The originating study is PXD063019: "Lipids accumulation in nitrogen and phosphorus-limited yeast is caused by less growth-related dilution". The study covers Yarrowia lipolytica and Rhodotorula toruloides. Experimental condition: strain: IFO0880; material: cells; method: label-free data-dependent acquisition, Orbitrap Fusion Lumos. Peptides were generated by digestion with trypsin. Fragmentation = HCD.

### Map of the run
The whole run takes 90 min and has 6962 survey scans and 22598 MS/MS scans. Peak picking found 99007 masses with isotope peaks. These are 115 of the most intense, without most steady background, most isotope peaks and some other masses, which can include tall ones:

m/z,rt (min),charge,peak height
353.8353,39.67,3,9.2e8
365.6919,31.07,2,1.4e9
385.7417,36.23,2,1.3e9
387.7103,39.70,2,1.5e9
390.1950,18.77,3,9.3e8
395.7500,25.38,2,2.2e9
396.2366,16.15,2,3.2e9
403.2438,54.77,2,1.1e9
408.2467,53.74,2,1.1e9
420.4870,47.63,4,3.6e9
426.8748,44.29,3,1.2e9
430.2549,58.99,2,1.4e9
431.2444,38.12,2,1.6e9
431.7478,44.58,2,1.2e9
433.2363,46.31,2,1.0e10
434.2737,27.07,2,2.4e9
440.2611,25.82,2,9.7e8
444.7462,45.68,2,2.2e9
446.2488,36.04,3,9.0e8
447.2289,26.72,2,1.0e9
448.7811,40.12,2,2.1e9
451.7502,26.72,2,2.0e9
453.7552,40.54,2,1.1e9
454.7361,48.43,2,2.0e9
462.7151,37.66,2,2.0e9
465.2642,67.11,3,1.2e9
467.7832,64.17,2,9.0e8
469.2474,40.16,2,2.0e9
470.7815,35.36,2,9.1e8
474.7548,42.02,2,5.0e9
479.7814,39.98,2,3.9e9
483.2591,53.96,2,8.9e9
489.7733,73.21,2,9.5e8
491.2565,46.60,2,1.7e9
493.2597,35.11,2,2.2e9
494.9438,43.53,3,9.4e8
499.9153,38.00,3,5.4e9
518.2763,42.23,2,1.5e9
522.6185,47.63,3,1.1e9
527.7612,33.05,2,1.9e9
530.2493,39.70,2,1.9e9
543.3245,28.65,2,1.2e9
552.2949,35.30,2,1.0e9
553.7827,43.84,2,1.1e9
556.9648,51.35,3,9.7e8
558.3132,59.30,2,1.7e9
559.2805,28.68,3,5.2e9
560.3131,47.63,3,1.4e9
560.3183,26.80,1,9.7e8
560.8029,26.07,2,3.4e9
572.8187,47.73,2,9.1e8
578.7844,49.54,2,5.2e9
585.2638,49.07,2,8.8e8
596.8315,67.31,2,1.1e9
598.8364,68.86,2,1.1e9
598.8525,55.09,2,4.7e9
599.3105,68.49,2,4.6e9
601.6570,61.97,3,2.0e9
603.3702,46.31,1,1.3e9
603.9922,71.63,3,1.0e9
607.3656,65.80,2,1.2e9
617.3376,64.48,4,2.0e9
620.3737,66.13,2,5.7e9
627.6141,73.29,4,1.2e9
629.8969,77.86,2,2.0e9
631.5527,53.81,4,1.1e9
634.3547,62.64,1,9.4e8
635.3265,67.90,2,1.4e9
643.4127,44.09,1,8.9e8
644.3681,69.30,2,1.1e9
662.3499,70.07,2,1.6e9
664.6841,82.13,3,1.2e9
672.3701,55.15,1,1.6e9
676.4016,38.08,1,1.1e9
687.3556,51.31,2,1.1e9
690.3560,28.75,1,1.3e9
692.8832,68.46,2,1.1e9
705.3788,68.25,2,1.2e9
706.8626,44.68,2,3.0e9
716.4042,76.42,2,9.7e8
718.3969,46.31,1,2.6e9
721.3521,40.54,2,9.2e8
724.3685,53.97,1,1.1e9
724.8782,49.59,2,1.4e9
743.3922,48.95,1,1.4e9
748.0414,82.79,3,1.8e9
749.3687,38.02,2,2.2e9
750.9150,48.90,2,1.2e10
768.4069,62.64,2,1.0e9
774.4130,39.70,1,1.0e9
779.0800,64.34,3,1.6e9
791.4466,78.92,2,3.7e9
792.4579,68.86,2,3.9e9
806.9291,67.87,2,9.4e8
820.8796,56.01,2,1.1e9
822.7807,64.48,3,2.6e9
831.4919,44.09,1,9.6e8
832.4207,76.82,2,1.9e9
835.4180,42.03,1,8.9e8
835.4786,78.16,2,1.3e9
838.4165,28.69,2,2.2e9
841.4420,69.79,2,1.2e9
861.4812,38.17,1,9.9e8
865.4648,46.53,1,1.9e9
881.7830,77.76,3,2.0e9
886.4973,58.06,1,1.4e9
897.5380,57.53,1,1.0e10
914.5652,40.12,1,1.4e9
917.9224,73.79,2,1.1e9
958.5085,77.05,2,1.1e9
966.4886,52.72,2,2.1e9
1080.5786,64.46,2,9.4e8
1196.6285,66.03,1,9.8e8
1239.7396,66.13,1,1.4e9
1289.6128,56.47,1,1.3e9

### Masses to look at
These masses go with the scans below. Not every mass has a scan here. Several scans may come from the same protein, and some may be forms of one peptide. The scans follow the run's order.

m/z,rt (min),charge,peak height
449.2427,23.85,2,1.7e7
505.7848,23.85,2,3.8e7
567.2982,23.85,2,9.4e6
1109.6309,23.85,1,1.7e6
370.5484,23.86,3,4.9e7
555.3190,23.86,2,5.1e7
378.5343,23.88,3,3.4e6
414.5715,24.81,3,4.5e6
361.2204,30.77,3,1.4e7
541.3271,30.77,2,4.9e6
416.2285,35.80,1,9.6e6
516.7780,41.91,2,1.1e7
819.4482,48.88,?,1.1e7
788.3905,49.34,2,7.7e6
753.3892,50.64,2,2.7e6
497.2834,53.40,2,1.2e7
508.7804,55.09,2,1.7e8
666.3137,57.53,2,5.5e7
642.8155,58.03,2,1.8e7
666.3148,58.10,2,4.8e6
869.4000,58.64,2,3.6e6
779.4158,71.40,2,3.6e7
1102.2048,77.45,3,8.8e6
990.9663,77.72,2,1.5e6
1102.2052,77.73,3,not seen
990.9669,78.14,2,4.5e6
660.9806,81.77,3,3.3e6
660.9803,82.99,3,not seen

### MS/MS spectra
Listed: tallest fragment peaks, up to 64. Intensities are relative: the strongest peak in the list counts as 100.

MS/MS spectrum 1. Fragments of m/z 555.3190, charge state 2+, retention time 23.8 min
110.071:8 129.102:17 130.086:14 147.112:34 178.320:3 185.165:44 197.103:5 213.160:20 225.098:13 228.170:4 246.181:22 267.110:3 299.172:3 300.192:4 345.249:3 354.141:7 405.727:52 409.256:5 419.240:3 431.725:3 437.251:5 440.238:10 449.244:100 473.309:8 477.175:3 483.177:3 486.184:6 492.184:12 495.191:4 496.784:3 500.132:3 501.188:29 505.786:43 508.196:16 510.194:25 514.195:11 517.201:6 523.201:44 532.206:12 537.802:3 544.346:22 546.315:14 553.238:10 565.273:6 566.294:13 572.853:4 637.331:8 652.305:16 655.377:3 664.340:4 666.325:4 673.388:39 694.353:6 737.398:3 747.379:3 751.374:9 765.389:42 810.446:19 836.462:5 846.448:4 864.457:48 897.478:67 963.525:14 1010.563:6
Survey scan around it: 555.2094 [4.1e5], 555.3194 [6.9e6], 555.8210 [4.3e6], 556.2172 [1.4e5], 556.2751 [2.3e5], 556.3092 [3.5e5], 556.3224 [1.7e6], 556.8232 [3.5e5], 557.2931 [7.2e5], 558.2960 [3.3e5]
Proposed peptides:
- VLSHEAGAVVK - 99%
Source protein: Adenylosuccinate lyase (RHTO0S_03e01728g, A0A061AKE8)
Interpreted peaks: {"imm(H)": 110.07, "y1-H2O": 129.10, "y1-NH3": 130.09, "y1": 147.11, "a2": 185.17, "internal SH-CO": 197.10, "b2": 213.16, "internal SH": 225.10, "y2-H2O": 228.17, "y2": 246.18, "internal HE": 267.11, "internal AGAV": 299.17, "b3": 300.19, "y3": 345.25, "internal SHE": 354.14, "y8²⁺": 405.73, "a4": 409.26, "b4-H2O": 419.24, "b4": 437.25, "y9-H2O²⁺": 440.24, "y9²⁺": 449.24, "y5": 473.31, "y10-H2O²⁺": 496.78, "y10²⁺": 505.79, "y6": 544.35, "precursor-H2O²⁺": 546.32, "b5": 566.29, "b6": 637.33, "y7-H2O": 655.38, "y7": 673.39, "b7": 694.35, "a8": 737.40, "b8-H2O": 747.38, "b8": 765.39, "y8": 810.45, "a9": 836.46, "b9-H2O": 846.45, "b9": 864.46, "y9": 897.48, "b10": 963.53, "y10": 1010.56}

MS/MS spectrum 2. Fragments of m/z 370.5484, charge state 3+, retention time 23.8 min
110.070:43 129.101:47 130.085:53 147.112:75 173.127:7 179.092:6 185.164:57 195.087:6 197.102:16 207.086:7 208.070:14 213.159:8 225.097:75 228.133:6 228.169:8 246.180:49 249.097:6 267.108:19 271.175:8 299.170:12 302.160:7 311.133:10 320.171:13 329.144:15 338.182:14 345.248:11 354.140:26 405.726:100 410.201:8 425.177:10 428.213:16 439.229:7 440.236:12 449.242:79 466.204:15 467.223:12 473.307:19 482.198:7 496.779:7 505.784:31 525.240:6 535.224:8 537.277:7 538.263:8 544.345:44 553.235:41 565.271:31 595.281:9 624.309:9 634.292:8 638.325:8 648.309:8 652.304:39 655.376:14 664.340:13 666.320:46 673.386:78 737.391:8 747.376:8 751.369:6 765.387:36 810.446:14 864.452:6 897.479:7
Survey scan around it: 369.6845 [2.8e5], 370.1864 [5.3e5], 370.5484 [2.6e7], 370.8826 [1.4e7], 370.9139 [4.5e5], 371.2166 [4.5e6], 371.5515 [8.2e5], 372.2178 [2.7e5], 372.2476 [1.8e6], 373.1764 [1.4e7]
Same neutral mass as scan 1, in a different charge state and at about the same time. Shared peaks include scan 1's y5, y6, y7, y8, y8²⁺, y9, y9²⁺ and y10²⁺.
Proposed peptides:
- VLSHEAGAVVK - 99%
Source protein: Adenylosuccinate lyase (RHTO0S_03e01728g, A0A061AKE8)
Interpreted peaks: {"imm(H)": 110.07, "y1-H2O": 129.10, "y1-NH3": 130.09, "y1": 147.11, "y3²⁺": 173.13, "a2": 185.16, "internal SH-CO": 197.10, "internal SH-H2O": 207.09, "b2": 213.16, "internal SH": 225.10, "internal GAV": 228.13, "y2-H2O": 228.17, "y2": 246.18, "internal HE-H2O": 249.10, "internal HE": 267.11, "internal AGAV": 299.17, "internal LSH-H2O": 320.17, "internal EAGA": 329.14, "internal LSH": 338.18, "y3": 345.25, "internal SHE": 354.14, "y8²⁺": 405.73, "internal SHEA": 425.18, "y9-H2O²⁺": 440.24, "y9²⁺": 449.24, "internal LSHE": 467.22, "y5": 473.31, "y10-H2O²⁺": 496.78, "y10²⁺": 505.78, "y6": 544.35, "y7-H2O": 655.38, "y7": 673.39, "a8": 737.39, "b8-H2O": 747.38, "b8": 765.39, "y8": 810.45, "b9": 864.45, "y9": 897.48}

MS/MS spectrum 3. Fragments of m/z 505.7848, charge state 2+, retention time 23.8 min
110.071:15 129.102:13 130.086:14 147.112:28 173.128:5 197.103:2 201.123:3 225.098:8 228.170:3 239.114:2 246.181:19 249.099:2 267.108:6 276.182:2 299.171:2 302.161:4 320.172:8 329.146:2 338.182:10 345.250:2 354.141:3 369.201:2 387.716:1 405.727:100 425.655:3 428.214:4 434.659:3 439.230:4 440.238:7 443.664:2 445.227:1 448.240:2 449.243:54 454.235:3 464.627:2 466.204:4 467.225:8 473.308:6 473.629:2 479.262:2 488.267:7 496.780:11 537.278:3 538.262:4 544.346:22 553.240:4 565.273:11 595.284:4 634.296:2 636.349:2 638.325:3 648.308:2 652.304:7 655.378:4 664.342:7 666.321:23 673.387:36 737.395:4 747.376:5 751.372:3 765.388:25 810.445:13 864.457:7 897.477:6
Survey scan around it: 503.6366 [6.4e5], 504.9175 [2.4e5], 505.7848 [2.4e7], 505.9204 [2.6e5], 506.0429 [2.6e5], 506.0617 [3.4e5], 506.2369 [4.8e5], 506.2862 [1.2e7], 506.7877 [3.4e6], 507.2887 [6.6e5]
Relative to scan 2, the neutral mass is about 99.07 Da lighter. The two peak together, so the shorter may have broken off the longer in the ion source. The peaks in common include scan 2's y3, y5, y6, y7, y8, y8²⁺, y9 and y9²⁺. Moved by the same mass: that scan's b8 to 666.32 (b7 here), b9 to 765.39 (b8 here).
Proposed peptides:
- LSHEAGAVVK - 99%
Source protein: Adenylosuccinate lyase (RHTO0S_03e01728g, A0A061AKE8)
Interpreted peaks: {"imm(H)": 110.07, "y1-H2O": 129.10, "y1-NH3": 130.09, "y1": 147.11, "a2": 173.13, "internal SH-CO": 197.10, "b2": 201.12, "internal SH": 225.10, "y2-H2O": 228.17, "internal HE-CO": 239.11, "y2": 246.18, "internal HE-H2O": 249.10, "internal HE": 267.11, "internal AGAV": 299.17, "b3-H2O": 320.17, "internal EAGA": 329.15, "b3": 338.18, "y3": 345.25, "internal SHE": 354.14, "y8²⁺": 405.73, "a4": 439.23, "y9-H2O²⁺": 440.24, "y9²⁺": 449.24, "b4": 467.23, "y5": 473.31, "precursor-H2O²⁺": 496.78, "b5": 538.26, "y6": 544.35, "b6": 595.28, "a7": 638.33, "b7-H2O": 648.31, "y7-H2O": 655.38, "b7": 666.32, "y7": 673.39, "a8": 737.40, "b8-H2O": 747.38, "b8": 765.39, "y8": 810.45, "b9": 864.46, "y9": 897.48}

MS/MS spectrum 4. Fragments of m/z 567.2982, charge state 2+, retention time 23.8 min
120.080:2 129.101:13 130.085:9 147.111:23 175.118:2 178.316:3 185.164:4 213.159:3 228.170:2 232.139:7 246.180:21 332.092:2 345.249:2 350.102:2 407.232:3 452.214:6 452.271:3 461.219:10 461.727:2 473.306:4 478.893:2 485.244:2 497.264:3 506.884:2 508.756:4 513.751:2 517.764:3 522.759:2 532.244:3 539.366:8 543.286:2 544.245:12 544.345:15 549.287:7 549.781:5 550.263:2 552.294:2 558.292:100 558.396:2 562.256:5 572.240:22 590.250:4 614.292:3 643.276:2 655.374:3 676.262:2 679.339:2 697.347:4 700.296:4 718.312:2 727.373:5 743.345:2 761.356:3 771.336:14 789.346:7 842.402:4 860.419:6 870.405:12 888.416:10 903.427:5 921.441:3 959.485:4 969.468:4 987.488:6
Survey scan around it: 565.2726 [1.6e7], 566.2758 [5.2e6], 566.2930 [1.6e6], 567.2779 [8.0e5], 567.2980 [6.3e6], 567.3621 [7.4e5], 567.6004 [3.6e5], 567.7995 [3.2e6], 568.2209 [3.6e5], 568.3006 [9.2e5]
Compared with scan 1, the neutral mass is about 23.96 Da heavier. The peaks in common include scan 1's b2, y1, y2, y3, y5 and y6. Shifted by that mass: scan 1's b5 to 590.25, b7 to 718.31, b8 to 789.35, b9 to 888.42, b10 to 987.49.
Proposed peptides:
- VLSHEAGAVVK and an aluminium ion in place of three protons (+23.958 Da), position not fixed by the fragments - 90%
Source protein: Adenylosuccinate lyase (RHTO0S_03e01728g, A0A061AKE8)
Interpreted peaks: {"y1-H2O": 129.10, "y1-NH3": 130.09, "y1": 147.11, "a2": 185.16, "b2": 213.16, "y2-H2O": 228.17, "y2": 246.18, "y3": 345.25, "y9-H2O²⁺": 452.21, "y9²⁺": 461.22, "y5": 473.31, "b10-H2O²⁺": 485.24, "y10-H2O²⁺": 508.76, "y10²⁺": 517.76, "y6": 544.35, "precursor-H2O²⁺": 558.29, "a5": 562.26, "b5-H2O": 572.24, "b5": 590.25, "b6-H2O": 643.28, "y7-H2O": 679.34, "y7": 697.35, "b7-H2O": 700.30, "b7": 718.31, "a8": 761.36, "b8-H2O": 771.34, "b8": 789.35, "a9": 860.42, "b9-H2O": 870.41, "b9": 888.42, "y9-H2O": 903.43, "y9": 921.44, "a10": 959.49, "b10-H2O": 969.47, "b10": 987.49}

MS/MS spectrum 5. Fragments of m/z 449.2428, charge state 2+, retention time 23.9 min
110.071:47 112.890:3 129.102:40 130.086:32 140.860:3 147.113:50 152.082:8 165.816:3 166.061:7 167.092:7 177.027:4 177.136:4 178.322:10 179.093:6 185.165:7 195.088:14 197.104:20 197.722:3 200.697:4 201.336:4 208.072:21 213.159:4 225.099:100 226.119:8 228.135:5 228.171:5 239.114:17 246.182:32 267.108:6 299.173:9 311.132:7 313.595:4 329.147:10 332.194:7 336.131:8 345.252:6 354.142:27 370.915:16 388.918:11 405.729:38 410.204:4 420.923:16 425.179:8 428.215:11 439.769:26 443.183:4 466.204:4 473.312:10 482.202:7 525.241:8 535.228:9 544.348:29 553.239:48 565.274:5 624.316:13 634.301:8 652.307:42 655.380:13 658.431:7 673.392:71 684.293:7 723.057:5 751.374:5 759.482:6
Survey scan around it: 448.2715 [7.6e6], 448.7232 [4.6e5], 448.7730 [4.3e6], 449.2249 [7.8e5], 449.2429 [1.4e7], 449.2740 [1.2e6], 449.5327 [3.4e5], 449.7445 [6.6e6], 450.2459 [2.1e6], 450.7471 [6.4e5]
Compared with scan 3, the neutral mass is about 113.08 Da lighter. The two peak together, so the shorter may have broken off the longer in the ion source. Recurring here: scan 3's y1, y2, y3, y5, y6, y7 and y8²⁺. Moved by the same mass: scan 3's b3 to 225.10 (b2 here), b4 to 354.14 (b3 here), b5 to 425.18 (b4 here), b6 to 482.20 (b5 here), b7 to 553.24 (b6 here).
Proposed peptides:
- SHEAGAVVK - 99%
Source protein: Adenylosuccinate lyase (RHTO0S_03e01728g, A0A061AKE8)
Interpreted peaks: {"imm(H)": 110.07, "y1-H2O": 129.10, "y1-NH3": 130.09, "y1": 147.11, "a2": 197.10, "b2": 225.10, "internal GAV": 228.14, "y2-H2O": 228.17, "internal HE-CO": 239.11, "y2": 246.18, "internal HE": 267.11, "internal AGAV": 299.17, "internal EAGA": 329.15, "b3-H2O": 336.13, "y3": 345.25, "b3": 354.14, "y8²⁺": 405.73, "b4": 425.18, "y5": 473.31, "b5": 482.20, "a6": 525.24, "b6-H2O": 535.23, "y6": 544.35, "b6": 553.24, "a7": 624.32, "b7-H2O": 634.30, "b7": 652.31, "y7-H2O": 655.38, "y7": 673.39, "b8": 751.37}

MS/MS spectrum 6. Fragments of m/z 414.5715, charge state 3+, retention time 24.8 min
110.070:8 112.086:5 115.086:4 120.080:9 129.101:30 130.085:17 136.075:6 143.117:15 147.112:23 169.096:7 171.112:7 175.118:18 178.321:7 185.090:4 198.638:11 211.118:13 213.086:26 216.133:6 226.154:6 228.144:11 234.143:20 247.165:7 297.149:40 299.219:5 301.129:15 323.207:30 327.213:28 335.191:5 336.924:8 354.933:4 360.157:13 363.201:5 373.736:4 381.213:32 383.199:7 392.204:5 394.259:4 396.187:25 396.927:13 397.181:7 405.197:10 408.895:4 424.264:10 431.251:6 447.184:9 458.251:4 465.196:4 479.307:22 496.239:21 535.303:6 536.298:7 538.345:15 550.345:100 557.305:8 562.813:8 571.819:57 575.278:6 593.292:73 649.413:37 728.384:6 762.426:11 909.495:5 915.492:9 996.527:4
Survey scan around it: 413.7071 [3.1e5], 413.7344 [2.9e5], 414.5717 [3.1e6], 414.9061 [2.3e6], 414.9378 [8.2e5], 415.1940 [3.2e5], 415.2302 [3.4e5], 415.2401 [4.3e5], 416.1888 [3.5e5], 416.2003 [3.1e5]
Proposed peptides:
- VARPPKPDFSK - 99%
Source protein: BY PROTMAP: gi|472587306|gb|EMS24805.1| DUF625 domain protein [Rhodosporidium toruloides NP11] gi|647401233|emb|CDR47330.1| RHTO0S14e02234g1_1 [Rhodosporidium toruloides] (FGENESH: predicted gene_2.593, A0A0K3C9I4)
Interpreted peaks: {"imm(R-NH3)": 112.09, "imm(F)": 120.08, "y1-H2O": 129.10, "y1-NH3": 130.09, "a2": 143.12, "y1": 147.11, "b2": 171.11, "internal PD-CO": 185.09, "internal PD": 213.09, "y2-H2O": 216.13, "internal PK": 226.15, "internal AR": 228.14, "y2": 234.14, "y5²⁺": 297.15, "a3": 299.22, "internal PPK": 323.21, "b3": 327.21, "internal PDF": 360.16, "y3-H2O": 363.20, "b7²⁺": 373.74, "y3": 381.21, "precursor-NH3³⁺": 408.90, "b4": 424.26, "b8²⁺": 431.25, "internal PDFS": 447.18, "y8²⁺": 458.25, "internal RPPK": 479.31, "y4": 496.24, "y9²⁺": 536.30, "y10-H2O²⁺": 562.81, "y10²⁺": 571.82, "y5-H2O": 575.28, "y5": 593.29, "b6": 649.41, "y8": 915.49}

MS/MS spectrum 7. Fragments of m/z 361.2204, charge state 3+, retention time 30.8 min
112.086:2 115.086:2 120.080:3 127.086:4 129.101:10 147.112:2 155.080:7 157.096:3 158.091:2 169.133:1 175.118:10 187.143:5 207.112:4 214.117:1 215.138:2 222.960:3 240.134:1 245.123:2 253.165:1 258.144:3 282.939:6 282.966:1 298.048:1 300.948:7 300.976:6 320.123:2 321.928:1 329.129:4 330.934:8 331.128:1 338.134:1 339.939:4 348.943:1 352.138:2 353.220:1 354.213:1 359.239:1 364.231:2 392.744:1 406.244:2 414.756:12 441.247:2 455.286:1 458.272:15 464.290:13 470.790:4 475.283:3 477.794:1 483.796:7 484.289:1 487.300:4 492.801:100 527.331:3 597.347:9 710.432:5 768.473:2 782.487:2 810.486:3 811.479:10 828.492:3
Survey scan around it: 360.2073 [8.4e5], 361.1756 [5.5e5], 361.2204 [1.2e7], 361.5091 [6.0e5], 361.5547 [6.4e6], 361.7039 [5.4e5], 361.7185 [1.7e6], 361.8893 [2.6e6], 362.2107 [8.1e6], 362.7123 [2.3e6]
Proposed peptides:
- PGVTIRPVSR - 99%
Source protein: U3 small nucleolar RNA-associated protein 14 (AAT19DRAFT_14891, A0A2T0A970)
Interpreted peaks: {"imm(R-NH3)": 112.09, "a2": 127.09, "internal GV-CO": 129.10, "b2": 155.08, "internal GV": 157.10, "y1-NH3": 158.09, "y1": 175.12, "internal TI-CO": 187.14, "internal TI": 215.14, "internal GVT-H2O": 240.13, "y2-NH3": 245.12, "internal GVT": 258.14, "y6²⁺": 364.23, "y7-NH3²⁺": 406.24, "y7²⁺": 414.76, "y4-NH3": 441.25, "y8-H2O²⁺": 455.29, "y4": 458.27, "y8²⁺": 464.29, "y9-H2O²⁺": 483.80, "y9-NH3²⁺": 484.29, "y9²⁺": 492.80, "y5-NH3": 597.35, "y6-NH3": 710.43, "y7-H2O": 810.49, "y7-NH3": 811.48, "y7": 828.49}

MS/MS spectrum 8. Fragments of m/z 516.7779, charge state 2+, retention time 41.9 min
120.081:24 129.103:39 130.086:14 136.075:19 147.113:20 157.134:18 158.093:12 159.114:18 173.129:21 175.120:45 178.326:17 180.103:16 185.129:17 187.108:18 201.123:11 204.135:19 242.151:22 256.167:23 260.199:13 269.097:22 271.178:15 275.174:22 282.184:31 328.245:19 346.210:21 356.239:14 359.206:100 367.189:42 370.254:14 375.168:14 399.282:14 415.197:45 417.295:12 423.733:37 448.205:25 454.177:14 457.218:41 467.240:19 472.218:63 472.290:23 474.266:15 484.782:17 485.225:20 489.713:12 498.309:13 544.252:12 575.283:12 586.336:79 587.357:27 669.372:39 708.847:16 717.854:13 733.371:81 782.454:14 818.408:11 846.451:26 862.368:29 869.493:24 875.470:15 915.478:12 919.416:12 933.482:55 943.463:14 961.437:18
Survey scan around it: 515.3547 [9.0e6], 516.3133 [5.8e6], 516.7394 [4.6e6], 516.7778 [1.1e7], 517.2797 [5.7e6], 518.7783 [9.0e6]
Proposed peptides:
- VSLM[+15.9949]NLPSR - 99%
Source protein: Eukaryotic translation initiation factor 3 subunit B (PRT1, A0A0K3CEB3)
Interpreted peaks: {"y1-NH3": 158.09, "a2": 159.11, "y1": 175.12, "b2": 187.11, "b3-H2O": 282.18, "y3": 359.21, "y6²⁺": 367.19, "internal LM[+15.9949]N": 375.17, "y7²⁺": 423.73, "y8²⁺": 467.24, "y4": 472.29, "precursor-CH4SO²⁺": 484.78, "b5-NH3": 544.25, "y5": 586.34, "y6-CH4SO": 669.37, "y6": 733.37, "y7-CH4SO": 782.45, "y7": 846.45, "y8-CH4SO": 869.49, "y8-H2O": 915.48, "y8": 933.48}

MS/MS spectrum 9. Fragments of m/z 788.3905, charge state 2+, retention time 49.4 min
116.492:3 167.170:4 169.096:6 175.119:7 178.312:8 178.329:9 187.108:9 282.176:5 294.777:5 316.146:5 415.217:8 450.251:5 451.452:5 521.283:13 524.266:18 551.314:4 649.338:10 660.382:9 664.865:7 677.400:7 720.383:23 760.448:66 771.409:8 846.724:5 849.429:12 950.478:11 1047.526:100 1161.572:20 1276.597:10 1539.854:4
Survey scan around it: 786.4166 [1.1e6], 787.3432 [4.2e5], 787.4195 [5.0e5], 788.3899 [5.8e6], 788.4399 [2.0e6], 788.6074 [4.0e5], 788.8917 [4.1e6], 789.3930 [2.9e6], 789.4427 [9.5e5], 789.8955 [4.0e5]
Proposed peptides:
- VSLDNPTEAQAFQR - 99%
Source protein: Eukaryotic translation initiation factor 3 subunit B (PRT1, A0A0K3CEB3)
Interpreted peaks: {"b2-H2O": 169.10, "y1": 175.12, "b2": 187.11, "b3-H2O": 282.18, "b4": 415.22, "y3": 450.25, "y4": 521.28, "y9²⁺": 524.27, "y5": 649.34, "y6": 720.38, "y7": 849.43, "y8": 950.48, "y9": 1047.53, "y10": 1161.57, "y11": 1276.60}

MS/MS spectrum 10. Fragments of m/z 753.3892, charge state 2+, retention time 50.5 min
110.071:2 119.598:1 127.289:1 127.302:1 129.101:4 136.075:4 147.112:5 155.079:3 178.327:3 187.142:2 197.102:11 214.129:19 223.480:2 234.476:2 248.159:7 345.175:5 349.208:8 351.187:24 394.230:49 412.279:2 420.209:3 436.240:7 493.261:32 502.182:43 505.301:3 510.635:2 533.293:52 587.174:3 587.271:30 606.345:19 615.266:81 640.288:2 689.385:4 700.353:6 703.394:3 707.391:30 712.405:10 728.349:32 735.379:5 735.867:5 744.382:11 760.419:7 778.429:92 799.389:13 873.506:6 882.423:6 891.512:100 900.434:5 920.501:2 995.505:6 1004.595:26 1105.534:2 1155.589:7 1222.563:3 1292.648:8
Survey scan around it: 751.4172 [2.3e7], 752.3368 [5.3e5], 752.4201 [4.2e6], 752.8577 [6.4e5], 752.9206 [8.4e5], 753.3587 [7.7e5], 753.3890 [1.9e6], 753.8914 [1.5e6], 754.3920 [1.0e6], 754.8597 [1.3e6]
Proposed peptides:
- GRHC[+47.9847]LIATLGSTTK - 90%
Source protein: Eukaryotic translation initiation factor 3 subunit B (PRT1, A0A0K3CEB3)
Interpreted peaks: {"imm(H)": 110.07, "y1-H2O": 129.10, "y1": 147.11, "b2-NH3": 197.10, "b2": 214.13, "y2": 248.16, "y3": 349.21, "b3": 351.19, "y4": 436.24, "y5": 493.26, "b4": 502.18, "a5": 587.27, "y6": 606.35, "b5": 615.27, "y7-H2O": 689.39, "a6": 700.35, "y7": 707.39, "b6": 728.35, "precursor-H2O²⁺": 744.38, "y8-H2O": 760.42, "y8": 778.43, "b7": 799.39, "y9-H2O": 873.51, "b8-H2O": 882.42, "y9": 891.51, "b8": 900.43, "b9-H2O": 995.51, "y10": 1004.60, "y11": 1155.59, "y12": 1292.65}

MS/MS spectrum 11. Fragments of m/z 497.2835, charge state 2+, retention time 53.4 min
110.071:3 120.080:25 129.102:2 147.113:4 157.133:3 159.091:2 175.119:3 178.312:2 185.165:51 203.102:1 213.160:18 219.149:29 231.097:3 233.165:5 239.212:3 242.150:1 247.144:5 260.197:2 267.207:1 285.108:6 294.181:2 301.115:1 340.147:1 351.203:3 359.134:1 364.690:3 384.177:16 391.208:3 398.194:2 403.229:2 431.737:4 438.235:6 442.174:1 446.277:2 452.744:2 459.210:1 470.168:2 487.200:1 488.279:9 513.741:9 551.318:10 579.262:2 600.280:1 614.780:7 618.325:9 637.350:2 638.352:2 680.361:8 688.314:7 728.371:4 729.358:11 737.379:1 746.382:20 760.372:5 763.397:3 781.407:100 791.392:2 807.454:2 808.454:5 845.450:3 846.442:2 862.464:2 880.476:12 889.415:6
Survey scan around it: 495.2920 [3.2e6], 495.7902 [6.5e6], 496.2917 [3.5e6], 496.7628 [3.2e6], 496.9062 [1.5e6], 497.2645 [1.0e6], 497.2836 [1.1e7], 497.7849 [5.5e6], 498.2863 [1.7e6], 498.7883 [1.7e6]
Proposed peptides:
- LVTELSGFK - 99%
Source protein: Adenylosuccinate lyase (RHTO0S_03e01728g, A0A061AKE8)
Interpreted peaks: {"imm(F)": 120.08, "y1-H2O": 129.10, "y1": 147.11, "a2": 185.17, "internal TE-CO": 203.10, "b2": 213.16, "internal TE": 231.10, "y2": 294.18, "y3": 351.20, "y7²⁺": 391.21, "y8-H2O²⁺": 431.74, "y4": 438.24, "precursor-H2O²⁺": 488.28, "y5": 551.32, "y6": 680.36, "y7-H2O": 763.40, "y7": 781.41, "y8-H2O": 862.46, "y8": 880.48}

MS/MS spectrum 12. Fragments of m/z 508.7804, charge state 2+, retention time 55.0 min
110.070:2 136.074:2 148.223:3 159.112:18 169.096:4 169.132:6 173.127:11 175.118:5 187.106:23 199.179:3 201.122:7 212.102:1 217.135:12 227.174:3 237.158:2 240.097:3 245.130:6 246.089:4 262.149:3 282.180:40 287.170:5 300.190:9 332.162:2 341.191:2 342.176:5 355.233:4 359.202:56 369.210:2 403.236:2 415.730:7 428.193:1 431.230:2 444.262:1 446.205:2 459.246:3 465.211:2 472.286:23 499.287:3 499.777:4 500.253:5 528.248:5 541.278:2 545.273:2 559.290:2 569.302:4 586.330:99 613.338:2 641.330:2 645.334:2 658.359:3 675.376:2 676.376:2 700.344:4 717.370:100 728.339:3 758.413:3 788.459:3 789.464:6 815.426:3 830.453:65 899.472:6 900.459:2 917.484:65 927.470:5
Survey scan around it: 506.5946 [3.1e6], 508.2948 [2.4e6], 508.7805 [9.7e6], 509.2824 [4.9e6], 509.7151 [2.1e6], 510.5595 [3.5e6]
Against scan 8, this peptide measures about 16.00 Da lighter. Recurring here: scan 8's b2, y1, y3, y4 and y5. Moved by the same mass, divided by the ion's charge: scan 8's y6 to 717.37, y7 to 830.45, y7²⁺ to 415.73, y8 to 917.48, y8²⁺ to 459.25.
Proposed peptides:
- VSLMNLPSR - 99%
Source protein: Eukaryotic translation initiation factor 3 subunit B (PRT1, A0A0K3CEB3)
Interpreted peaks: {"a2": 159.11, "b2-H2O": 169.10, "internal SL-CO": 173.13, "y1": 175.12, "b2": 187.11, "internal SL": 201.12, "internal LM-CO": 217.14, "internal LM": 245.13, "internal MN": 246.09, "y2": 262.15, "b3-H2O": 282.18, "b3": 300.19, "internal SLM": 332.16, "y3-H2O": 341.19, "y3-NH3": 342.18, "y3": 359.20, "a4": 403.24, "y7²⁺": 415.73, "b4": 431.23, "internal SLMN": 446.21, "y8²⁺": 459.25, "y4": 472.29, "precursor-H2O²⁺": 499.78, "b5-NH3": 528.25, "b5": 545.27, "y5-NH3": 569.30, "y5": 586.33, "b6-NH3": 641.33, "b6": 658.36, "y6-NH3": 700.34, "y6": 717.37, "y7": 830.45, "y8-H2O": 899.47, "y8-NH3": 900.46, "y8": 917.48}

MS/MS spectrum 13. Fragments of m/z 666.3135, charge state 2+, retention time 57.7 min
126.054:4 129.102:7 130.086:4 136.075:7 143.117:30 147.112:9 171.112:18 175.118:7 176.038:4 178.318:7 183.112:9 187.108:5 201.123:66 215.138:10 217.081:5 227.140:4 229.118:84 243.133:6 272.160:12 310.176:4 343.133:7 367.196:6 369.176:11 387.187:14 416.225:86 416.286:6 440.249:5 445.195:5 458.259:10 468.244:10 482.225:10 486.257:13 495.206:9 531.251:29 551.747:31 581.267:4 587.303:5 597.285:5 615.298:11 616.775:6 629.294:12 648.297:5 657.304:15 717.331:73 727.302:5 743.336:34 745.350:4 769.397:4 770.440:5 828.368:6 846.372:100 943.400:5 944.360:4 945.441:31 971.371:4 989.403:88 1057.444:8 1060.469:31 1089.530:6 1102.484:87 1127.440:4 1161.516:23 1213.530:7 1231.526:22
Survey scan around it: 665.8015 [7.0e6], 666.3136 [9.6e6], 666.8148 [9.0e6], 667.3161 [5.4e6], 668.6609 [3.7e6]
Proposed peptides:
- GLTDVEWDPSGR - 99%
Source protein: Eukaryotic translation initiation factor 3 subunit B (PRT1, A0A0K3CEB3)
Interpreted peaks: {"a2": 143.12, "b2": 171.11, "y1": 175.12, "internal VE-CO": 201.12, "internal LT": 215.14, "internal TD": 217.08, "internal VE": 229.12, "b3": 272.16, "b4-H2O": 369.18, "b4": 387.19, "y4": 416.23, "internal TDVE": 445.20, "a5": 458.26, "b5-H2O": 468.24, "b5": 486.26, "y5": 531.25, "y10²⁺": 581.27, "a6": 587.30, "b6-H2O": 597.29, "b6": 615.30, "y11-NH3²⁺": 629.29, "precursor-H2O²⁺": 657.30, "y6": 717.33, "y7-H2O": 828.37, "y7": 846.37, "y8": 945.44, "y9": 1060.47, "y10": 1161.52}

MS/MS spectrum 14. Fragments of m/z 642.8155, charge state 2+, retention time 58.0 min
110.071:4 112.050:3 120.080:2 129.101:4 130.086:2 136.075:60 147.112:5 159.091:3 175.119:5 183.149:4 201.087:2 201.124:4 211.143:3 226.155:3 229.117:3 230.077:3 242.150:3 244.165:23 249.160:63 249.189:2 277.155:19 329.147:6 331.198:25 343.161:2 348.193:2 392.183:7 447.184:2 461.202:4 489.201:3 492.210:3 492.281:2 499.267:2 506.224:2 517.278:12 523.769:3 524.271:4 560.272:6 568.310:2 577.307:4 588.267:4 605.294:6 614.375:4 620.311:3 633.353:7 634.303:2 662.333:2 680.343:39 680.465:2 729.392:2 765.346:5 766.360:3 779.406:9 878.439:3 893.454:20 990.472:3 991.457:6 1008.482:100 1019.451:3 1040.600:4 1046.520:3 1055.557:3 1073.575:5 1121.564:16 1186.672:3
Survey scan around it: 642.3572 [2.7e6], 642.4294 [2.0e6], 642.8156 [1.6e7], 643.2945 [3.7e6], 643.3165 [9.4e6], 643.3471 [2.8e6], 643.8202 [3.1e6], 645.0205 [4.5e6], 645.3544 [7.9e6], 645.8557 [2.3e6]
Proposed peptides:
- YLN[+0.9840]NVYWSPK - 99%
Source protein: Eukaryotic translation initiation factor 3 subunit B (PRT1, A0A0K3CEB3)
Interpreted peaks: {"y1-H2O": 129.10, "y1-NH3": 130.09, "imm(Y)": 136.08, "y1": 147.11, "imm(W)": 159.09, "internal LN[+0.9840]-CO": 201.12, "y2-H2O": 226.16, "internal LN[+0.9840]": 229.12, "internal N[+0.9840]N": 230.08, "y2": 244.17, "a2": 249.16, "b2": 277.16, "internal N[+0.9840]NV": 329.15, "y3": 331.20, "internal LN[+0.9840]N": 343.16, "b3": 392.18, "b4-NH3": 489.20, "internal N[+0.9840]NVY": 492.21, "y4-H2O": 499.27, "b4": 506.22, "y4": 517.28, "b5-NH3": 588.27, "b5": 605.29, "precursor-NH3²⁺": 634.30, "y5-H2O": 662.33, "y5": 680.34, "y6": 779.41, "y7": 893.45, "y8-H2O": 990.47, "y8-NH3": 991.46, "y8": 1008.48, "y9": 1121.56}

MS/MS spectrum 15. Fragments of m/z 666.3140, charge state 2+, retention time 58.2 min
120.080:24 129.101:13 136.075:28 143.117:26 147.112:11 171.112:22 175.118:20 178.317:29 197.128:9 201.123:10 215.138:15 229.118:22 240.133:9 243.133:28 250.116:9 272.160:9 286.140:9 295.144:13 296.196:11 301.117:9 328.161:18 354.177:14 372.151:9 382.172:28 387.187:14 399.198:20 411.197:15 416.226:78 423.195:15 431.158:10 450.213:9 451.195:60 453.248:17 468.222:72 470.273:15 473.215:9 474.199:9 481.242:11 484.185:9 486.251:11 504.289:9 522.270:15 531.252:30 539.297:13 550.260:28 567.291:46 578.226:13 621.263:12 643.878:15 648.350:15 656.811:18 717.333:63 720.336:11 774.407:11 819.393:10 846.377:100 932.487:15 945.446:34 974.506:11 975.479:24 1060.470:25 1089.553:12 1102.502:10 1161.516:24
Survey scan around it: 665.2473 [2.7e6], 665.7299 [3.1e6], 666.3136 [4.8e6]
The same precursor as scan 13 and at about the same time. Shared peaks include scan 13's y1, y4, y5, y6, y7, y8, y9 and y10.
Proposed peptides:
- GLTDVEWDPSGR - 99%
Source protein: Eukaryotic translation initiation factor 3 subunit B (PRT1, A0A0K3CEB3)
Interpreted peaks: {"a2": 143.12, "b2": 171.11, "y1": 175.12, "b3": 272.16, "b4": 387.19, "y4-NH3": 399.20, "y4": 416.23, "internal EWD": 431.16, "b5": 486.25, "y5": 531.25, "y6": 717.33, "y7": 846.38, "y8": 945.45, "y9": 1060.47, "y10": 1161.52}

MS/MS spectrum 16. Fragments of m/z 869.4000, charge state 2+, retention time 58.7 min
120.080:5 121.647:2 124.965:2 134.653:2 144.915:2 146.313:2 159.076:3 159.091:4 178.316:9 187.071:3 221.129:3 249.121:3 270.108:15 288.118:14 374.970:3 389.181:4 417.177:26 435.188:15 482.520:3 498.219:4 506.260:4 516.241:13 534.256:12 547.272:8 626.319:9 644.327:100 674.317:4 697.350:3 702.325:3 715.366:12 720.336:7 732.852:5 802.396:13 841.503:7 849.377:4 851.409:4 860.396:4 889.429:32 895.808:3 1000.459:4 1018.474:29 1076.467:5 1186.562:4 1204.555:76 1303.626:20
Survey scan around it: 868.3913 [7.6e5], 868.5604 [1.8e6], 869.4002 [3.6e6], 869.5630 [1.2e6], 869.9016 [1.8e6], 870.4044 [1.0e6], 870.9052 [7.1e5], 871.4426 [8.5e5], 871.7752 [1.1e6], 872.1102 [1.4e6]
Proposed peptides:
- DATFVWESSAPPSSEK - 99%
Source protein: ABC transporter (AAT19DRAFT_8693, A0A2T0AHY5)
Interpreted peaks: {"imm(F)": 120.08, "a2": 159.08, "imm(W)": 159.09, "b2": 187.07, "internal TF-CO": 221.13, "internal TF": 249.12, "b3-H2O": 270.11, "b3": 288.12, "b4-H2O": 417.18, "b4": 435.19, "internal PPSSE": 498.22, "a5": 506.26, "b5-H2O": 516.24, "b5": 534.26, "y5": 547.27, "y6-H2O": 626.32, "y6": 644.33, "y7-H2O": 697.35, "b6-H2O": 702.33, "y7": 715.37, "b6": 720.34, "y8": 802.40, "b7": 849.38, "precursor-H2O²⁺": 860.40, "y9": 889.43, "y10-H2O": 1000.46, "y10": 1018.47, "b10-H2O": 1076.47, "y11": 1204.56, "y12": 1303.63}

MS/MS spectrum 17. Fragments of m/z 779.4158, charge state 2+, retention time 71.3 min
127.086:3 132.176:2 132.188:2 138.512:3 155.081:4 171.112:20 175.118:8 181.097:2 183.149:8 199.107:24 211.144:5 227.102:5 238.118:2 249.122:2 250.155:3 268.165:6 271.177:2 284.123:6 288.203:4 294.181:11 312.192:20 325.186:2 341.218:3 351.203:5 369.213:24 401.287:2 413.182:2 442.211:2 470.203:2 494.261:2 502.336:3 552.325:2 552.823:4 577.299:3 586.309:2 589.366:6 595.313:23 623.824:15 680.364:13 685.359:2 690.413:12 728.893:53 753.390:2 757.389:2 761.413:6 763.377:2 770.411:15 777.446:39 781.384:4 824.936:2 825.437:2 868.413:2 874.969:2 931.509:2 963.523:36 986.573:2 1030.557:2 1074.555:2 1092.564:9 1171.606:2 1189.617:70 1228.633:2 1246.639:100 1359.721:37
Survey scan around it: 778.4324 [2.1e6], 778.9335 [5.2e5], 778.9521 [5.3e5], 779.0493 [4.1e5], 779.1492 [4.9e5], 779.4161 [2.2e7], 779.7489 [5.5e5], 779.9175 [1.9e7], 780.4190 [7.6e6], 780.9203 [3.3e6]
Proposed peptides:
- TPLGPEWSTSTILR - 99%
Source protein: U3 small nucleolar RNA-associated protein 14 (AAT19DRAFT_14891, A0A2T0A970)
Interpreted peaks: {"internal GP-CO": 127.09, "internal GP": 155.08, "a2": 171.11, "y1": 175.12, "b2-H2O": 181.10, "internal PL-CO": 183.15, "b2": 199.11, "internal PL": 211.14, "internal PE": 227.10, "internal PLG": 268.17, "y2-NH3": 271.18, "internal GPE": 284.12, "y2": 288.20, "b3-H2O": 294.18, "b3": 312.19, "a4": 341.22, "b4-H2O": 351.20, "b4": 369.21, "y3": 401.29, "internal PEW": 413.18, "internal GPEW": 470.20, "internal PLGPE": 494.26, "y4": 502.34, "b6-H2O": 577.30, "y10-H2O²⁺": 586.31, "y5": 589.37, "b6": 595.31, "y11²⁺": 623.82, "y12²⁺": 680.36, "y6": 690.41, "y13²⁺": 728.89, "a7": 753.39, "b7-H2O": 763.38, "precursor-H2O²⁺": 770.41, "y7": 777.45, "b7": 781.38, "b8": 868.41, "y8": 963.52, "y9-H2O": 1074.56, "y9": 1092.56, "y10-H2O": 1171.61, "y10": 1189.62, "y11-H2O": 1228.63, "y11": 1246.64, "y12": 1359.72}

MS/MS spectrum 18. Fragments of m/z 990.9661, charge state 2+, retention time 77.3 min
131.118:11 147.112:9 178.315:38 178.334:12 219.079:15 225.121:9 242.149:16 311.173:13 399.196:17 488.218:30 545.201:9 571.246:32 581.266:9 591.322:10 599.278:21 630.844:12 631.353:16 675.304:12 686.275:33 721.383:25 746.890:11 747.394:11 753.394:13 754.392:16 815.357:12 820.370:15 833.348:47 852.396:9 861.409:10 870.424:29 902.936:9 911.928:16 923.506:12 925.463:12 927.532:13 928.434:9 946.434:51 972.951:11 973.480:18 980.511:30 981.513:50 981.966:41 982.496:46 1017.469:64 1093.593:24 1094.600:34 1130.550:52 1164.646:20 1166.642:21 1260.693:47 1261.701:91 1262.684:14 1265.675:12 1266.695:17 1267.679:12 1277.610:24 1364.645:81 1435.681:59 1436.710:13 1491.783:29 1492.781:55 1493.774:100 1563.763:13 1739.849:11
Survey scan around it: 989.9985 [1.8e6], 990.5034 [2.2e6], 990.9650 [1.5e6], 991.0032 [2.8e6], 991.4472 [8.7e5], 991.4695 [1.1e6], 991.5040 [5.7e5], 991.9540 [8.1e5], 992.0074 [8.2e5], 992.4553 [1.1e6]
Proposed peptides:
- GTTGTQASFLALFDGDHDK - 99%
Source protein: Adenylosuccinate lyase (RHTO0S_03e01728g, A0A061AKE8)
Interpreted peaks: {"y1": 147.11, "y3": 399.20, "y5": 571.25, "b7-H2O": 599.28, "y6": 686.28, "y7": 833.35, "y16-H2O²⁺": 852.40, "y16²⁺": 861.41, "y17-H2O²⁺": 902.94, "y17²⁺": 911.93, "y8-H2O": 928.43, "y8": 946.43, "precursor-H2O²⁺": 981.97, "y9": 1017.47, "y10": 1130.55, "y11": 1277.61, "y12": 1364.65, "y13": 1435.68, "y14": 1563.76}

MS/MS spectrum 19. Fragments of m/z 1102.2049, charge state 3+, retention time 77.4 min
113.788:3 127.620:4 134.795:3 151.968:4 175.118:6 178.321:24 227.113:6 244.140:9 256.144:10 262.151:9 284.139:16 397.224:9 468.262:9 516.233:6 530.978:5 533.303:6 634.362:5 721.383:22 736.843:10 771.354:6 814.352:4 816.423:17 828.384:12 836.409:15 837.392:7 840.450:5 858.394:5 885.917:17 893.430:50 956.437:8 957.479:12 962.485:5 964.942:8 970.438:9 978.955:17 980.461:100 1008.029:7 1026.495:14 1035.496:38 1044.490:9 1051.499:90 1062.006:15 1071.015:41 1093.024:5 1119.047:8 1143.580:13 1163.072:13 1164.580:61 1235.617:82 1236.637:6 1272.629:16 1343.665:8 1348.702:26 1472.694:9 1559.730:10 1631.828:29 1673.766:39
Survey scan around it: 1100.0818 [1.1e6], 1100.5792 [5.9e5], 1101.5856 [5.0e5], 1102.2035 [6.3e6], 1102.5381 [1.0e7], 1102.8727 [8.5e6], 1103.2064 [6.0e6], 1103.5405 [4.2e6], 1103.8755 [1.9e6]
Proposed peptides:
- SRPSLSNSGASVEAESNPWLALASGDSTSALSR - 99%
Source protein: U3 small nucleolar RNA-associated protein 14 (AAT19DRAFT_14891, A0A2T0A970)
Interpreted peaks: {"y1": 175.12, "b2-NH3": 227.11, "b2": 244.14, "internal PW-CO": 256.14, "y2": 262.15, "internal PW": 284.14, "internal PWL": 397.22, "internal PWLA": 468.26, "y5": 533.30, "y7": 721.38, "b15²⁺": 736.84, "b16-H2O²⁺": 771.35, "y16²⁺": 816.42, "b17-H2O²⁺": 828.38, "y8": 836.41, "b17²⁺": 837.39, "b18²⁺": 885.92, "y9": 893.43, "b10": 957.48, "b19-NH3²⁺": 970.44, "b19²⁺": 978.96, "y10": 980.46, "b11-H2O": 1026.50, "b20²⁺": 1035.50, "y11": 1051.50, "b21-H2O²⁺": 1062.01, "b21²⁺": 1071.02, "b22-NH3²⁺": 1119.05, "b12": 1143.58, "b23²⁺": 1163.07, "y12": 1164.58, "y13": 1235.62, "b13": 1272.63, "b14": 1343.67, "y14": 1348.70, "b15": 1472.69, "b16": 1559.73, "y16": 1631.83, "b17": 1673.77}

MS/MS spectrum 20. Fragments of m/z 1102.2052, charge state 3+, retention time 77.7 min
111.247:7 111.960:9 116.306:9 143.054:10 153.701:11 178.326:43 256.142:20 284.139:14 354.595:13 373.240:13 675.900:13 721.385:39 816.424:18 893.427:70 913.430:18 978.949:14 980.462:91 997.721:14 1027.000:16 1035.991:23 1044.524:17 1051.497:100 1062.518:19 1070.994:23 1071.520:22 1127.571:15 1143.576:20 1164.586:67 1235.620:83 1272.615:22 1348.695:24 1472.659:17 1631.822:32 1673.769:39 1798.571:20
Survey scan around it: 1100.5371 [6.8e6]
The same precursor as scan 19 and at about the same time. Shared peaks include scan 19's y9, y10, y11, y12, y13, y14, y16 and y16²⁺.
Proposed peptides:
- SRPSLSNSGASVEAESNPWLALASGDSTSALSR - 90%
Source protein: U3 small nucleolar RNA-associated protein 14 (AAT19DRAFT_14891, A0A2T0A970)
Interpreted peaks: {"internal PW-CO": 256.14, "internal PW": 284.14, "y7": 721.39, "y16²⁺": 816.42, "y9": 893.43, "b19²⁺": 978.95, "y10": 980.46, "b20-NH3²⁺": 1027.00, "b11": 1044.52, "y11": 1051.50, "b21-NH3²⁺": 1062.52, "b22²⁺": 1127.57, "b12": 1143.58, "y12": 1164.59, "y13": 1235.62, "b13": 1272.62, "y14": 1348.70, "y16": 1631.82, "b17": 1673.77}

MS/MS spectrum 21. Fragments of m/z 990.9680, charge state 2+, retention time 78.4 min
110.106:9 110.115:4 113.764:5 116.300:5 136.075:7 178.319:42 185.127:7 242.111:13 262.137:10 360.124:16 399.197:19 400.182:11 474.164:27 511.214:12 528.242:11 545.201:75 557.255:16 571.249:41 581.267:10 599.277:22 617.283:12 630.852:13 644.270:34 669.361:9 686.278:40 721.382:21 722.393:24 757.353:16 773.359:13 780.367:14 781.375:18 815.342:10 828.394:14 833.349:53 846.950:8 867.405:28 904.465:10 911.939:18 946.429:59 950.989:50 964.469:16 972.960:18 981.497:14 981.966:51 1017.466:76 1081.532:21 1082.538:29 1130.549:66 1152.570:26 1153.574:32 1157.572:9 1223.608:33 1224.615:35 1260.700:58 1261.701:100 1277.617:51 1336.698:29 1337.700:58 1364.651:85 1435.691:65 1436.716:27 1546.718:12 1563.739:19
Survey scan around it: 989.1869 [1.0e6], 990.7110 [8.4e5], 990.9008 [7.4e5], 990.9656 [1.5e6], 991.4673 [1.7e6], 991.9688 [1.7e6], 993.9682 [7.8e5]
The same precursor as scan 18. The peaks in common include that scan's y8, y9, y10, y11, y12, y13, y14 and y17²⁺.
Proposed peptides:
- GTTGTQASFLALFDGDHDK - 99%
Source protein: Adenylosuccinate lyase (RHTO0S_03e01728g, A0A061AKE8)
Interpreted peaks: {"internal LA": 185.13, "b3-H2O": 242.11, "y2": 262.14, "y3": 399.20, "b5-H2O": 400.18, "b6-H2O": 528.24, "y10-NH3²⁺": 557.26, "y5": 571.25, "b7-H2O": 599.28, "b7": 617.28, "y6": 686.28, "y14-H2O²⁺": 773.36, "y7-H2O": 815.34, "y7": 833.35, "y17²⁺": 911.94, "y8": 946.43, "b10": 964.47, "precursor-H2O²⁺": 981.97, "y9": 1017.47, "y10": 1130.55, "y11": 1277.62, "y12": 1364.65, "y13": 1435.69, "y14-NH3": 1546.72, "y14": 1563.74}

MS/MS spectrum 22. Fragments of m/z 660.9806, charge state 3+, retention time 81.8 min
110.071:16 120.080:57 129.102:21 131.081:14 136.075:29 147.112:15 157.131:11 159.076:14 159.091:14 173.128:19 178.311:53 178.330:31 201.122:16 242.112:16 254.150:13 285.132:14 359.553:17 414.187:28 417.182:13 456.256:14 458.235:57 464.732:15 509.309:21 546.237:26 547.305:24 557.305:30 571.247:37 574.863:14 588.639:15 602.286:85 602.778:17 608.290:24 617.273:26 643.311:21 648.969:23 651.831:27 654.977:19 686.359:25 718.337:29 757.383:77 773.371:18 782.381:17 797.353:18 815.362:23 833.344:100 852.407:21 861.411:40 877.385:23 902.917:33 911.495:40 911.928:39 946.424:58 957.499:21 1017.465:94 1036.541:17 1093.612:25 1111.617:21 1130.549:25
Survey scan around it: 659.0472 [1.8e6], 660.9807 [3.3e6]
The same neutral mass as scan 21, in a different charge state, but 3 min later. The peaks in common include scan 21's y5, y7, y8, y9, y10 and y17²⁺.
Proposed peptides:
- GTTGTQASFLALFDGDHDK - 99%
Source protein: Adenylosuccinate lyase (RHTO0S_03e01728g, A0A061AKE8)
Interpreted peaks: {"imm(H)": 110.07, "imm(F)": 120.08, "y1-H2O": 129.10, "a2": 131.08, "y1": 147.11, "b2": 159.08, "b3-H2O": 242.11, "y5": 571.25, "y17³⁺": 608.29, "precursor-H2O³⁺": 654.98, "y13²⁺": 718.34, "y14-H2O²⁺": 773.37, "y14²⁺": 782.38, "y7": 833.34, "y16-H2O²⁺": 852.41, "y16²⁺": 861.41, "y17-H2O²⁺": 902.92, "y17²⁺": 911.93, "y8": 946.42, "y9": 1017.47, "y10": 1130.55}
Looks chimeric with: KPMGAEILALSIAEVPEGR [z=3] - y4 458.24, y5 557.31, y7 757.38, y9 957.50, b11 1111.62

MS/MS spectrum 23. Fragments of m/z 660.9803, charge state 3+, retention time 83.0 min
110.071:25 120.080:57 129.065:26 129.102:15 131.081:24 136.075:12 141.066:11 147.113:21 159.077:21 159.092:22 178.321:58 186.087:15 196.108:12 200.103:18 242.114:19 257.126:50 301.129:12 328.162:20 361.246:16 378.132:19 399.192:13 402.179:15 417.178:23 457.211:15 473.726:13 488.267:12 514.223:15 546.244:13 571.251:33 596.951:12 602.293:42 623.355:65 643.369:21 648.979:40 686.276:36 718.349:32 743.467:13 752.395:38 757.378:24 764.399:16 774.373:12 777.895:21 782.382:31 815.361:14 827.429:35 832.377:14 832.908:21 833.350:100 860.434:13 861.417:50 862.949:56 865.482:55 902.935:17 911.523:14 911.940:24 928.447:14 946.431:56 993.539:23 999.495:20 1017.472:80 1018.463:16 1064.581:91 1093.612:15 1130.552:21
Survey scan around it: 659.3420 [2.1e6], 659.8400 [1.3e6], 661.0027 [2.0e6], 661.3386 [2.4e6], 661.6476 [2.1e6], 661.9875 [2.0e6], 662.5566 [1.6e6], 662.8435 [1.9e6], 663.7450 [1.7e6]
Same precursor as scan 22. Recurring here: that scan's y7, y8, y9, y10, y13²⁺, y14²⁺, y16²⁺ and y17²⁺.
Proposed peptides:
- GTTGTQASFLALFDGDHDK - 99%
Source protein: Adenylosuccinate lyase (RHTO0S_03e01728g, A0A061AKE8)
Interpreted peaks: {"imm(H)": 110.07, "imm(F)": 120.08, "y1-H2O": 129.10, "a2": 131.08, "b2-H2O": 141.07, "y1": 147.11, "b2": 159.08, "y3²⁺": 200.10, "b3-H2O": 242.11, "y3": 399.19, "y7²⁺": 417.18, "y4": 514.22, "b6": 546.24, "y5": 571.25, "y6": 686.28, "y13²⁺": 718.35, "y14²⁺": 782.38, "y15²⁺": 832.91, "y7": 833.35, "y16²⁺": 861.42, "y17-H2O²⁺": 902.94, "y17²⁺": 911.94, "y8": 946.43, "y9": 1017.47, "y10": 1130.55}

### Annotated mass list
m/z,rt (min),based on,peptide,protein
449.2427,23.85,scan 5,SHEAGAVVK,Adenylosuccinate lyase (A0A061AKE8)
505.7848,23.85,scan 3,LSHEAGAVVK,Adenylosuccinate lyase (A0A061AKE8)
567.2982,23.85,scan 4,VLSHEAGAVVK with an aluminium ion in place of three protons (+23.958 Da) (unlocalised),Adenylosuccinate lyase (A0A061AKE8)
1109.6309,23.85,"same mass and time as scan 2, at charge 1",VLSHEAGAVVK,Adenylosuccinate lyase (A0A061AKE8)
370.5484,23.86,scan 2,VLSHEAGAVVK,Adenylosuccinate lyase (A0A061AKE8)
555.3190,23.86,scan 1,VLSHEAGAVVK,Adenylosuccinate lyase (A0A061AKE8)
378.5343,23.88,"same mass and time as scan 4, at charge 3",VLSHEAGAVVK with an aluminium ion in place of three protons (+23.958 Da); the site is not settled,Adenylosuccinate lyase (A0A061AKE8)
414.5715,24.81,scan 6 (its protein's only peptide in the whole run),VARPPKPDFSK,BY PROTMAP: gi|472587306|gb|EMS24805.1| DUF625 domain protein [Rhodosporidium toruloides NP11] gi|647401233|emb|CDR47330.1| RHTO0S14e02234g1_1 [Rhodosporidium toruloides] (A0A0K3C9I4) (rests on one peptide)
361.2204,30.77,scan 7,PGVTIRPVSR,U3 small nucleolar RNA-associated protein 14 (A0A2T0A970)
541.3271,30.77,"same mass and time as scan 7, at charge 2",PGVTIRPVSR,U3 small nucleolar RNA-associated protein 14 (A0A2T0A970)
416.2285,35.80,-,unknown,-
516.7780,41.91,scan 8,VSLM[+15.9949]NLPSR,PRT1
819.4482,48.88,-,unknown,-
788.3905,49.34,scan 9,VSLDNPTEAQAFQR,PRT1
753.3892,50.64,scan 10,GRHC[+47.9847]LIATLGSTTK,PRT1
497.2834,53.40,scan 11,LVTELSGFK,Adenylosuccinate lyase (A0A061AKE8)
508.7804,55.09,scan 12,VSLMNLPSR,PRT1
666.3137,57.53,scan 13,GLTDVEWDPSGR,PRT1
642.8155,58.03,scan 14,YLN[+0.9840]NVYWSPK,PRT1
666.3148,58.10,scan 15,GLTDVEWDPSGR,PRT1
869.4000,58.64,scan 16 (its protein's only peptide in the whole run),DATFVWESSAPPSSEK,ABC transporter (A0A2T0AHY5) (rests on one peptide)
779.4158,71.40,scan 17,TPLGPEWSTSTILR,U3 small nucleolar RNA-associated protein 14 (A0A2T0A970)
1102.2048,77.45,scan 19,SRPSLSNSGASVEAESNPWLALASGDSTSALSR,U3 small nucleolar RNA-associated protein 14 (A0A2T0A970)
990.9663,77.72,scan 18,GTTGTQASFLALFDGDHDK,Adenylosuccinate lyase (A0A061AKE8)
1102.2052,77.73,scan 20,SRPSLSNSGASVEAESNPWLALASGDSTSALSR,U3 small nucleolar RNA-associated protein 14 (A0A2T0A970)
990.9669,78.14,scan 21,GTTGTQASFLALFDGDHDK,Adenylosuccinate lyase (A0A061AKE8)
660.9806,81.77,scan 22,GTTGTQASFLALFDGDHDK,Adenylosuccinate lyase (A0A061AKE8)
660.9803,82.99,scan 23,GTTGTQASFLALFDGDHDK,Adenylosuccinate lyase (A0A061AKE8)

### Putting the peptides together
- Scans 1, 2, 3, 4, 5, 11, 18, 21, 22 and 23: 5 peptides of Adenylosuccinate lyase (RHTO0S_03e01728g, A0A061AKE8). These scans cover residues 196-214, 221-229 and 401-411 of its 482 residues.
- Scans 7, 17, 19 and 20: 3 peptides of U3 small nucleolar RNA-associated protein 14 (AAT19DRAFT_14891, A0A2T0A970). These scans cover residues 795-827, 1049-1062 and 1073-1082 of its 1084 residues.
- Scans 8, 9, 10, 12, 13, 14 and 15: 5 peptides of Eukaryotic translation initiation factor 3 subunit B (PRT1, A0A0K3CEB3). These scans cover residues 85-98, 388-396, 523-546 and 583-594 of its 1033 residues.